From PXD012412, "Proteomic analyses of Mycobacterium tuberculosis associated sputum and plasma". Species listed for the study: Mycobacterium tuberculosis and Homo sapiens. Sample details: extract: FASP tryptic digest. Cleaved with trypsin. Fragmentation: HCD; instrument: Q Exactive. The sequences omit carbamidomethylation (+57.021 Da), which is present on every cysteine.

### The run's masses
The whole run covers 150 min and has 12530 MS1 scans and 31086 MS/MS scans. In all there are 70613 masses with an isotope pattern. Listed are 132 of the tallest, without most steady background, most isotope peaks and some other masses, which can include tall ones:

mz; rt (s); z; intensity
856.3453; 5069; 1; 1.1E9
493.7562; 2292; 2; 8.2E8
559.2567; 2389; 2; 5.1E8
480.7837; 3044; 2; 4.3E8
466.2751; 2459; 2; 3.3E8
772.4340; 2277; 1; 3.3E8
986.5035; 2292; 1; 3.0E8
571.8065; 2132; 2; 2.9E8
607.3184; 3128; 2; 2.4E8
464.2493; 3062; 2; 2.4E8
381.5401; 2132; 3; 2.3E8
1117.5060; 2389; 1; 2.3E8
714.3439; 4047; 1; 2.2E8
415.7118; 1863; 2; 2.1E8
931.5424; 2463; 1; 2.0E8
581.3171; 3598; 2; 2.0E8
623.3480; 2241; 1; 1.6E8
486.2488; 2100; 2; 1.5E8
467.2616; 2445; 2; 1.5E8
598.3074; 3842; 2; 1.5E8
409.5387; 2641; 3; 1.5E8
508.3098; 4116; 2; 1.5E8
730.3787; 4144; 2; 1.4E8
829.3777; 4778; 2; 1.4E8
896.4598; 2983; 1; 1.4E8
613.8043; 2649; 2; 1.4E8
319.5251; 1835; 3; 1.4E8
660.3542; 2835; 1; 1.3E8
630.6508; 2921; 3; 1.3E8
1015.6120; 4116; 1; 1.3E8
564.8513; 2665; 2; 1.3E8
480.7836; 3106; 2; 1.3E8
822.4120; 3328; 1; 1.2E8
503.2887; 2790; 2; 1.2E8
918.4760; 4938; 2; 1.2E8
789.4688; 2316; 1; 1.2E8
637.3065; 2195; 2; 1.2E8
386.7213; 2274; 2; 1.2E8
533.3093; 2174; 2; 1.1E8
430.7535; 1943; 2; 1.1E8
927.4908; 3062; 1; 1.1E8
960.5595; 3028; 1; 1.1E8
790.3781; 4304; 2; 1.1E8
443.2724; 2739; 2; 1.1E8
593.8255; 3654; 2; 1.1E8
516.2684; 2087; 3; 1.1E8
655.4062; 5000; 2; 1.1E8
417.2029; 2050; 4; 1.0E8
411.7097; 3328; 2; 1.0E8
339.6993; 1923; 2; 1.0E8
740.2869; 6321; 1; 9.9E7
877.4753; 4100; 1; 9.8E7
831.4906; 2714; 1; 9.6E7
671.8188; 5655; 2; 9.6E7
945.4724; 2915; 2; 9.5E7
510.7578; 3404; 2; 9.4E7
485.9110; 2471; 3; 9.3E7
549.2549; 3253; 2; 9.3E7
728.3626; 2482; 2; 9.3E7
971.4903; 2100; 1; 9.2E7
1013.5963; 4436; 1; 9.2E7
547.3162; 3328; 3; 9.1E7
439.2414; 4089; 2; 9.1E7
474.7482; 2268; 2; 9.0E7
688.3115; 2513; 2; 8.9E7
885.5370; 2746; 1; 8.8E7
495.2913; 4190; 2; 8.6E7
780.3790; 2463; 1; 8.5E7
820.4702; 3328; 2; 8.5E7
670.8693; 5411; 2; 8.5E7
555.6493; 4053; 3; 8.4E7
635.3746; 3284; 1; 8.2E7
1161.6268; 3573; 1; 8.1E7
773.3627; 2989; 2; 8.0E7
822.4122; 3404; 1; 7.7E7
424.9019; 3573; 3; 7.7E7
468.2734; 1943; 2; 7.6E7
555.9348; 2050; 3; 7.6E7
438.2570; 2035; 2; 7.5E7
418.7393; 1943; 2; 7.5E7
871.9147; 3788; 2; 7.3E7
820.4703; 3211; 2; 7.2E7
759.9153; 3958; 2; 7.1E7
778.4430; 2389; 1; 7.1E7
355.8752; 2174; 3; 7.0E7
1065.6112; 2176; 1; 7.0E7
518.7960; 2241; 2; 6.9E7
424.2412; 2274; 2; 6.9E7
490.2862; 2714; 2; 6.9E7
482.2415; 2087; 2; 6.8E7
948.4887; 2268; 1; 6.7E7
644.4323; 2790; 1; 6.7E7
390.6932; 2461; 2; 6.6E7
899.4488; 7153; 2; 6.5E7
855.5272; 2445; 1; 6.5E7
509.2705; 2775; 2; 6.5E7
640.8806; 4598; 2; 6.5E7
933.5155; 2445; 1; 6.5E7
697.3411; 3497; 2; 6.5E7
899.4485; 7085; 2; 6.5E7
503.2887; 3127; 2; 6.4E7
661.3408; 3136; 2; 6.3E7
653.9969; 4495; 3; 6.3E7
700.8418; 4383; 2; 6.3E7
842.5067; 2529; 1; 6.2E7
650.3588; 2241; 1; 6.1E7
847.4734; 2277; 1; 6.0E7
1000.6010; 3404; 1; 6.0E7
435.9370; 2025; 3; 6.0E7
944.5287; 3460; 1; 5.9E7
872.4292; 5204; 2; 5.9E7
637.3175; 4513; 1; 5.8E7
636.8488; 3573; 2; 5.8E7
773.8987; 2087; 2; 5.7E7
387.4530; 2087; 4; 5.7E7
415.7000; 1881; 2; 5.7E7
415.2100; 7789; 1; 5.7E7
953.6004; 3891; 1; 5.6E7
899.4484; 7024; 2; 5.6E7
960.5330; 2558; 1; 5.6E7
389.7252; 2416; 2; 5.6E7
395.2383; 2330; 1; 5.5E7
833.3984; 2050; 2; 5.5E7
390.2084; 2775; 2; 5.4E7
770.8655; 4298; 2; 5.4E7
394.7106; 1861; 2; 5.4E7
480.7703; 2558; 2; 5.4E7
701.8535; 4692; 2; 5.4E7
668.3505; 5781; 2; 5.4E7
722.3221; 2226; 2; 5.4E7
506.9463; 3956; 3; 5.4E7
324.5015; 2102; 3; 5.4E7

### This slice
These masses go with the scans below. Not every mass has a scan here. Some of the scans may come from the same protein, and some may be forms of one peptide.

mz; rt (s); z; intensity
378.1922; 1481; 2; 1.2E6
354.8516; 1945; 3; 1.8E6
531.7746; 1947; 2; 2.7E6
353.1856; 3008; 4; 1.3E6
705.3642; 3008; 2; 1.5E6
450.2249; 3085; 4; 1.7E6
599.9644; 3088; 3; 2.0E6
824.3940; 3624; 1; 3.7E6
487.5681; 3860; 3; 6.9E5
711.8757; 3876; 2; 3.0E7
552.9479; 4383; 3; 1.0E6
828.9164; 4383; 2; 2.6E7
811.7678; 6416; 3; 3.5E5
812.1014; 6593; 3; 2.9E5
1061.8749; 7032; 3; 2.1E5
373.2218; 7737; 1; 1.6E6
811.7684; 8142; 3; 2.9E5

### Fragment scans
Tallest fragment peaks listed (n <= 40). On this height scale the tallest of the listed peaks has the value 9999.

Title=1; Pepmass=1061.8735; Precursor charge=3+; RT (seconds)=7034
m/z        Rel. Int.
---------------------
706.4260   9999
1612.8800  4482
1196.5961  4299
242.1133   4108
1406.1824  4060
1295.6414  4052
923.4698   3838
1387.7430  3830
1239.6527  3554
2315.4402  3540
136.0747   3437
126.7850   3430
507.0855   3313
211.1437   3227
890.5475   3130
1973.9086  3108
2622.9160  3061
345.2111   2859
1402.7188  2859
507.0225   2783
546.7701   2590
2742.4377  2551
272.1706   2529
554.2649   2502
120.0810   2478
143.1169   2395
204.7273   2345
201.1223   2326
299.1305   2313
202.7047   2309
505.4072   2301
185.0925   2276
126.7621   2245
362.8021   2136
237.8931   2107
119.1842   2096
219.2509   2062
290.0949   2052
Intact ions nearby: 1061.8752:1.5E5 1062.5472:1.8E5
Sequences that fit:
* TTGIVMDSGDGVTHTVPIYEGYALPHAILR (prob. 0.30)
* ENIFSLEKMECKTPAVLVLQVWDFER at M+2 (prob. 0.10)
Protein: Actin, cytoplasmic 2 (ACTG1, P63261) (or a close relative), if the peptide is right
Fragment matches, assuming the first: 706.4260 [y6+], 1612.8800 [y14+], 242.1133 [b3-H2O+], 1406.1824 [y26++], 136.0747 [Imm-Y], 890.5475 [y8+], 345.2111 [y6-NH3++], 185.0925 [b2-H2O+]

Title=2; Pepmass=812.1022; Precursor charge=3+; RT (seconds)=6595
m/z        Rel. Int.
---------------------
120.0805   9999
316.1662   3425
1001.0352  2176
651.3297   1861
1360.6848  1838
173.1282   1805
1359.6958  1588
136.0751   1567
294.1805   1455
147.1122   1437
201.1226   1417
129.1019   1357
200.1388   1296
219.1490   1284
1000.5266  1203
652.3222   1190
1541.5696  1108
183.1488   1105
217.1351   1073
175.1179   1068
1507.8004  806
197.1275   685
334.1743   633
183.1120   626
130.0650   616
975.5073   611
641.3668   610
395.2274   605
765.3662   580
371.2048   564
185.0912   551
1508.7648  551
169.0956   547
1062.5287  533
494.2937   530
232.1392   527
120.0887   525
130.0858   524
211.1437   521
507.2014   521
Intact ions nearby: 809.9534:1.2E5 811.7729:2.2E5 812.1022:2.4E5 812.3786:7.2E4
Sequences that fit:
* VSFVPPVTVFPSLSPLNPAHNGR at M+2 (prob. 0.90)
Protein: Mucin-5B (MUC5B, Q9HC84)
Fragment matches: 120.0805 [Imm-F], 316.1662 [b3-H2O+], 1001.0352 [y19++ 13C], 651.3297 [y6+], 173.1282 [VT-CO internal], 1359.6958 [y13+], 294.1805 [VPP internal], 201.1226 [VT internal], 1000.5266 [y19++], 183.1488 [PL-CO internal], 175.1179 [y1+], 197.1275 [VP internal], 334.1743 [b3+], 183.1120 [VT-H2O internal], 975.5073 [y9+], 641.3668 [PPVTVF internal], 395.2274 [PPVT internal], 765.3662 [y7+], 185.0912 [PS internal], 169.0956 [b2-H2O+], 1062.5287 [y10+], 494.2937 [PPVTV internal], 232.1392 [y2+], 211.1437 [PL internal]

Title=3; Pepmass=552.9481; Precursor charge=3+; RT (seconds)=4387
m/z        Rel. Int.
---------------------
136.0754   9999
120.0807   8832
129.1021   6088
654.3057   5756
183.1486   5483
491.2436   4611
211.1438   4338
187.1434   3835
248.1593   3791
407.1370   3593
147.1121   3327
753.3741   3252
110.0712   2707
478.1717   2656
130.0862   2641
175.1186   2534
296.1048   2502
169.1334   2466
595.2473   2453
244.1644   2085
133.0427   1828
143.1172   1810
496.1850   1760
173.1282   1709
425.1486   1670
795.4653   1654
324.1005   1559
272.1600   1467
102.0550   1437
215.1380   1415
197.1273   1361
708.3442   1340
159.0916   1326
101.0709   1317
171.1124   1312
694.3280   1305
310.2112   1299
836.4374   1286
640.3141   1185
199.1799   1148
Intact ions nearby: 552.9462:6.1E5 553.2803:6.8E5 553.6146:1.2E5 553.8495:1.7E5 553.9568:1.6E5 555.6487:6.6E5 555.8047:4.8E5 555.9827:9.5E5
Sequences that fit:
* CYTAVVPLVYGGETK (prob. 0.99)
Protein: Immunoglobulin J chain (JCHAIN, P01591)
Fragment matches: 136.0754 [Imm-Y], 129.1021 [y1-H2O+], 654.3057 [y6+], 183.1486 [PL-CO internal], 491.2436 [y5+], 211.1438 [PL internal], 248.1593 [y2+], 407.1370 [b3-H2O+], 147.1121 [y1+], 753.3741 [y7+], 478.1717 [b4-H2O+], 130.0862 [y1-NH3+], 296.1048 [a2+], 169.1334 [VP-CO internal], 595.2473 [b5+], 133.0427 [a1+], 143.1172 [AV-CO internal], 496.1850 [b4+], 425.1486 [b3+], 324.1005 [b2+], 272.1600 [TAV internal], 102.0550 [Imm-E], 197.1273 [VP internal], 171.1124 [AV internal], 310.2112 [VPL internal]

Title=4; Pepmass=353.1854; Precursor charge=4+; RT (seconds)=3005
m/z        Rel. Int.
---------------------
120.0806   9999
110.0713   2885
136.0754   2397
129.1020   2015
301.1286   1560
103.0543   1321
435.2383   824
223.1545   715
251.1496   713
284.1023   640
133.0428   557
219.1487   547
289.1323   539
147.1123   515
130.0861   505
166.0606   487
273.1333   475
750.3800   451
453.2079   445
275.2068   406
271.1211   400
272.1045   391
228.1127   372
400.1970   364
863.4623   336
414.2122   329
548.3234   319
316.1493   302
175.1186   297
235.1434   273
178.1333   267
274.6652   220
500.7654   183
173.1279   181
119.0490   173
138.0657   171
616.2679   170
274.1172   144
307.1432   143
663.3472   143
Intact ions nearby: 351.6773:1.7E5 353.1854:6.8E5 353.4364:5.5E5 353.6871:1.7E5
Sequences that fit:
* FVYHLSDLCKK (prob. 0.99)
Protein: Immunoglobulin J chain (JCHAIN, P01591)
Fragment matches: 120.0806 [Imm-F], 110.0713 [Imm-H], 136.0754 [Imm-Y], 129.1020 [y1-H2O+], 301.1286 [YH internal], 435.2383 [y3+], 223.1545 [HL-CO internal], 251.1496 [HL internal], 133.0428 [Imm-C(cam)], 219.1487 [a2+], 289.1323 [CK internal], 147.1123 [y1+], 130.0861 [y1-NH3+], 273.1333 [YH-CO internal], 750.3800 [y6+], 453.2079 [HLSD internal], 275.2068 [y2+], 400.1970 [VYH internal], 863.4623 [y7+], 414.2122 [YHL internal], 548.3234 [y4+], 316.1493 [LSD internal], 274.6652 [y4++], 500.7654 [y8++], 663.3472 [y5+]

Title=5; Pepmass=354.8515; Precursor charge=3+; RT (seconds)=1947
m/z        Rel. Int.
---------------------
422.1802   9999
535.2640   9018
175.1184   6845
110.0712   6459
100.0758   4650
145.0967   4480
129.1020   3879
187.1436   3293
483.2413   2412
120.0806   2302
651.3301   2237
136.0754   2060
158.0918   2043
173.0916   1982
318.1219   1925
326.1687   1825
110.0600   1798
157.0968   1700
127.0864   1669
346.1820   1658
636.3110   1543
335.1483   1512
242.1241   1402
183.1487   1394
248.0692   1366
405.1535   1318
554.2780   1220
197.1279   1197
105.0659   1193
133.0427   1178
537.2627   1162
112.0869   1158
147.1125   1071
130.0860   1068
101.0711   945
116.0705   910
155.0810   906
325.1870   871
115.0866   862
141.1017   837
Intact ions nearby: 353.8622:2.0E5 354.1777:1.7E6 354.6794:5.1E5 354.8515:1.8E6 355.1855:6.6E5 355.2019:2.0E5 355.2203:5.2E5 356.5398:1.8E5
Sequences that fit:
* SPLNPAHNGR (prob. 0.99)
Protein: Mucin-5B (MUC5B, Q9HC84)
Fragment matches: 175.1184 [y1+], 110.0712 [Imm-H], 483.2413 [y4+], 651.3301 [y6+], 158.0918 [y1-NH3+], 326.1687 [y6++], 157.0968 [a2+], 346.1820 [y3+], 242.1241 [y4++], 554.2780 [y5+], 112.0869 [Imm-R-NH3], 325.1870 [PLN internal]

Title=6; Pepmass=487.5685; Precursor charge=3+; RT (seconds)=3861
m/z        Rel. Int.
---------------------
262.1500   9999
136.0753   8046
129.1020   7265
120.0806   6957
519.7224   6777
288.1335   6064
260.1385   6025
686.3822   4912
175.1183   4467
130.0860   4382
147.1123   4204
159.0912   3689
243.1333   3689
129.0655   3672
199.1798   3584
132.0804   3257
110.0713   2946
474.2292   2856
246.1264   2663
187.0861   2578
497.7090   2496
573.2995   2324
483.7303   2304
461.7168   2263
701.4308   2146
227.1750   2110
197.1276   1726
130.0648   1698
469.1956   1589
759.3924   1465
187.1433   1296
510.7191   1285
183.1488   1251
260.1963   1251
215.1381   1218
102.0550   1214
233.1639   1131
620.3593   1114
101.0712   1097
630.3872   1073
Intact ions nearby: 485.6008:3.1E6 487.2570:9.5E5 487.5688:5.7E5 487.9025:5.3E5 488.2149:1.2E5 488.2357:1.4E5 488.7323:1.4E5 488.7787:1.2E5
Sequences that fit:
* TGLLVEQSGDYIK, carrying a calcium ion in place of two protons (+37.947 Da) at an undetermined site (prob. 0.40)
Protein: Mucin-5B (MUC5B, Q9HC84), if the peptide is right
Fragment matches: 136.0753 [Imm-Y], 129.1020 [y1-H2O+], 130.0860 [y1-NH3+], 147.1123 [y1+], 260.1963 [y2+], 102.0550 [Imm-E], 101.0712 [Imm-Q]

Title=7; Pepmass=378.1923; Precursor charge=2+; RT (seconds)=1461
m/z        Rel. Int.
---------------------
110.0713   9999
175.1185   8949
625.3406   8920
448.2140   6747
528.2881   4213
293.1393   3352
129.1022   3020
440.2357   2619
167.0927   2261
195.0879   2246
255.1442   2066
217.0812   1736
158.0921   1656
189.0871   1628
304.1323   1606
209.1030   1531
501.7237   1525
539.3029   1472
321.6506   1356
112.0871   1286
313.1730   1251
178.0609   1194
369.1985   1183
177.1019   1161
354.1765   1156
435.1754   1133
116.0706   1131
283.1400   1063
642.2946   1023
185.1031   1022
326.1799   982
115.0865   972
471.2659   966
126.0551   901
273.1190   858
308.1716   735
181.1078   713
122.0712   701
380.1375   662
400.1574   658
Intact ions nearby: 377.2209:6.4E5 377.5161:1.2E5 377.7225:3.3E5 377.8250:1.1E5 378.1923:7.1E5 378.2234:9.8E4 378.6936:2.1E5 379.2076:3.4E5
Sequences that fit:
* LGHASDR (prob. 0.99)
Protein: Transketolase (TKT, P29401)
Fragment matches: 110.0713 [Imm-H], 175.1185 [y1+], 448.2140 [y4+], 293.1393 [y5++], 158.0921 [y1-NH3+], 321.6506 [y6++], 112.0871 [Imm-R-NH3], 642.2946 [y6+], 273.1190 [y2-NH3+], 308.1716 [b3+]

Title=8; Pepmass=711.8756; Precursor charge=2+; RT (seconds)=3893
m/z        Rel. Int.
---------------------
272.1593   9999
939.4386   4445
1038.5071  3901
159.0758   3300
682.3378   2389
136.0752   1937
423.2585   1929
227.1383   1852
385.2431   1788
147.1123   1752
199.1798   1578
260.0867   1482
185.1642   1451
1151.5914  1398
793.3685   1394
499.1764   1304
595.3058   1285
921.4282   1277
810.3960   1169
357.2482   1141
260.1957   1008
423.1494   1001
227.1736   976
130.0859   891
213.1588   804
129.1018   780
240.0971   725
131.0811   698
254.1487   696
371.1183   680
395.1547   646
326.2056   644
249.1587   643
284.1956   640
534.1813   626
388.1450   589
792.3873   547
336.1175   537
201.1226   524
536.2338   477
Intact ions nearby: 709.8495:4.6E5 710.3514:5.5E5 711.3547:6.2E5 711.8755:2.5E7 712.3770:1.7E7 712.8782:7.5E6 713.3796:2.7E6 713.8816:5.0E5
Sequences that fit:
* TGLLVEQSGDYIK (prob. 0.99)
Protein: Mucin-5B (MUC5B, Q9HC84)
Fragment matches: 272.1593 [b3+], 939.4386 [y8+], 1038.5071 [y9+], 159.0758 [b2+], 682.3378 [y6+], 136.0752 [Imm-Y], 423.2585 [y3+], 385.2431 [b4+], 147.1123 [y1+], 199.1798 [LL-CO internal], 260.0867 [SGD internal], 185.1642 [LV-CO internal], 1151.5914 [y10+], 793.3685 [y7-NH3+], 595.3058 [y5+], 921.4282 [y8-H2O+], 810.3960 [y7+], 357.2482 [a4+], 260.1957 [y2+], 423.1494 [SGDY internal], 227.1736 [LL internal], 130.0859 [y1-NH3+], 213.1588 [LV internal], 129.1018 [y1-H2O+], 131.0811 [a2+], 254.1487 [b3-H2O+], 284.1956 [GLL internal], 388.1450 [QSGD internal], 792.3873 [y7-H2O+], 336.1175 [GDY internal]

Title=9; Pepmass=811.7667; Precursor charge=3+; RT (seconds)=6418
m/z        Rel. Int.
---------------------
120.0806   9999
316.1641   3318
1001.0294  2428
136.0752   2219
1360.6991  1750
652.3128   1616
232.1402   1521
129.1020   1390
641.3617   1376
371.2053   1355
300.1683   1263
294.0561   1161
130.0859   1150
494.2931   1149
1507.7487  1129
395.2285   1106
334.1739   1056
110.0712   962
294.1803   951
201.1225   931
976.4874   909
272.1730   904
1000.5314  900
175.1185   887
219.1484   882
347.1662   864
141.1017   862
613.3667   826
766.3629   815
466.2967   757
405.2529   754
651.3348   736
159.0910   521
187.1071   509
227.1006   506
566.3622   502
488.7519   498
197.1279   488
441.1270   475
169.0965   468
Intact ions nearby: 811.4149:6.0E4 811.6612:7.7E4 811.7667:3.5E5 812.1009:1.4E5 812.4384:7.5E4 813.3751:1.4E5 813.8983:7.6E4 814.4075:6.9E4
Sequences that fit:
* VSFVPPVTVFPSLSPLNPAHN[Deamidated]GR (prob. 0.99)
Protein: Mucin-5B (MUC5B, Q9HC84)
Fragment matches: 120.0806 [Imm-F], 316.1641 [b3-H2O+], 1001.0294 [y19++], 1360.6991 [y13+], 652.3128 [y6+], 232.1402 [y2+], 641.3617 [PPVTVF internal], 494.2931 [PPVTV internal], 1507.7487 [y14+], 395.2285 [PPVT internal], 334.1739 [b3+], 110.0712 [Imm-H], 294.1803 [VPP internal], 201.1225 [VT internal], 976.4874 [y9+], 175.1185 [y1+], 347.1662 [y3+], 766.3629 [y7+], 187.1071 [b2+], 488.7519 [y9++], 197.1279 [VP internal], 169.0965 [b2-H2O+]

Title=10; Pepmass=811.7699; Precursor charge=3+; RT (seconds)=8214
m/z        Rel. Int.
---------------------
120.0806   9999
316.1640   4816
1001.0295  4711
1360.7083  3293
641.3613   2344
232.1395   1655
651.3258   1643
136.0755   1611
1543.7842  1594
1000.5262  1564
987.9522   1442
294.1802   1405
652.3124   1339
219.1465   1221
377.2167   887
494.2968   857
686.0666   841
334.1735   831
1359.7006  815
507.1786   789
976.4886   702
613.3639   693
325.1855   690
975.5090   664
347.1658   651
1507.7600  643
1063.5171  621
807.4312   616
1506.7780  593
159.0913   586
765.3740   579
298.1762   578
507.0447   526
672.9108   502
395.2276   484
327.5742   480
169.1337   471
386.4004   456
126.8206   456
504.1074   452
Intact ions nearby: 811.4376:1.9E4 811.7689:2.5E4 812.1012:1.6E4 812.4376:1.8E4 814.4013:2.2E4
The same precursor as scan 9, but 30 min later. The peaks in common include scan 9's b3+, y2+, y3+, y6+, y9+, y13+, y14+ and y19++.
Sequences that fit:
* VSFVPPVTVFPSLSPLNPAHN[Deamidated]GR (prob. 0.85)
Protein: Mucin-5B (MUC5B, Q9HC84)
Fragment matches: 120.0806 [Imm-F], 316.1640 [b3-H2O+], 1001.0295 [y19++], 1360.7083 [y13+], 641.3613 [PPVTVF internal], 232.1395 [y2+], 294.1802 [VPP internal], 652.3124 [y6+], 494.2968 [PPVTV internal], 334.1735 [b3+], 976.4886 [y9+], 325.1855 [PLN internal], 347.1658 [y3+], 1507.7600 [y14+], 1063.5171 [y10+], 298.1762 [PVT internal], 395.2276 [PPVT internal]

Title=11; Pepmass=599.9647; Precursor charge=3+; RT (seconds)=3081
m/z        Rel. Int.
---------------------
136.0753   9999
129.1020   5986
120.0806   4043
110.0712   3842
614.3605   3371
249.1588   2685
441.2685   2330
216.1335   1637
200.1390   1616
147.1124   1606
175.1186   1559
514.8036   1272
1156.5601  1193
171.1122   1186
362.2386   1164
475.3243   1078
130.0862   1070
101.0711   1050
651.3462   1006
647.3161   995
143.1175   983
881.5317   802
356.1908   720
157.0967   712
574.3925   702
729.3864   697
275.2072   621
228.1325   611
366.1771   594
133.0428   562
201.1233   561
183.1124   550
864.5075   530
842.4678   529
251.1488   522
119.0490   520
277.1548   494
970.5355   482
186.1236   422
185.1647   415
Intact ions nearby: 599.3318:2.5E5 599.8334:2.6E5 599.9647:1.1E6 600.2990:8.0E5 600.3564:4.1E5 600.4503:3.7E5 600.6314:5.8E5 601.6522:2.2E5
Sequences that fit:
* LYDLHGDCSYVLSKK (prob. 0.99)
Protein: Mucin-5B (MUC5B, Q9HC84)
Fragment matches: 136.0753 [Imm-Y], 129.1020 [y1-H2O+], 110.0712 [Imm-H], 249.1588 [a2+], 216.1335 [SK internal], 147.1124 [y1+], 1156.5601 [y10+], 362.2386 [y3+], 475.3243 [y4+], 130.0862 [y1-NH3+], 647.3161 [y11++], 574.3925 [y5+], 275.2072 [y2+], 366.1771 [DLH internal], 133.0428 [Imm-C(cam)], 201.1233 [LS internal], 183.1124 [LS-H2O internal], 251.1488 [LH internal], 277.1548 [b2+]

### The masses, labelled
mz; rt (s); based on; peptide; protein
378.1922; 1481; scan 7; LGHASDR; TKT
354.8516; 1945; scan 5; SPLNPAHNGR; MUC5B
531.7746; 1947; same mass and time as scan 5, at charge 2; SPLNPAHNGR; MUC5B
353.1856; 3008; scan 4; FVYHLSDLCKK; JCHAIN
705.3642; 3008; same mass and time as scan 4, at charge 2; FVYHLSDLCKK; JCHAIN
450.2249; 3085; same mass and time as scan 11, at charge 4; LYDLHGDCSYVLSKK; MUC5B
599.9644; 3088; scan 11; LYDLHGDCSYVLSKK; MUC5B
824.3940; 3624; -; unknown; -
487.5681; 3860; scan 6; TGLLVEQSGDYIK and a calcium ion in place of two protons (+37.947 Da), position not fixed by the fragments (only a guess); MUC5B, if the peptide is right
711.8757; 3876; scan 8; TGLLVEQSGDYIK; MUC5B
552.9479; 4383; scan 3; CYTAVVPLVYGGETK; JCHAIN
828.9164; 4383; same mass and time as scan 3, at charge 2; CYTAVVPLVYGGETK; JCHAIN
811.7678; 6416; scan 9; VSFVPPVTVFPSLSPLNPAHN[Deamidated]GR; MUC5B
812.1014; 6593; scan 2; VSFVPPVTVFPSLSPLNPAHNGR at M+2; MUC5B
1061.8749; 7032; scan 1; TTGIVMDSGDGVTHTVPIYEGYALPHAILR (only a guess); ACTG1 (or a close relative), if the peptide is right
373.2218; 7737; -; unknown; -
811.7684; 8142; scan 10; VSFVPPVTVFPSLSPLNPAHN[Deamidated]GR; MUC5B

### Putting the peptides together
- Scans 2, 5, 8, 9, 10 and 11: 4 peptides of Mucin-5B (MUC5B, Q9HC84). These scans cover residues 53-75, 162-174 and 440-454 of its 5762 residues. Scan 6 may belong here too.
- Scans 3 and 4: 2 peptides of Immunoglobulin J chain (JCHAIN, P01591). These scans cover residues 83-93 and 131-145 of its 159 residues.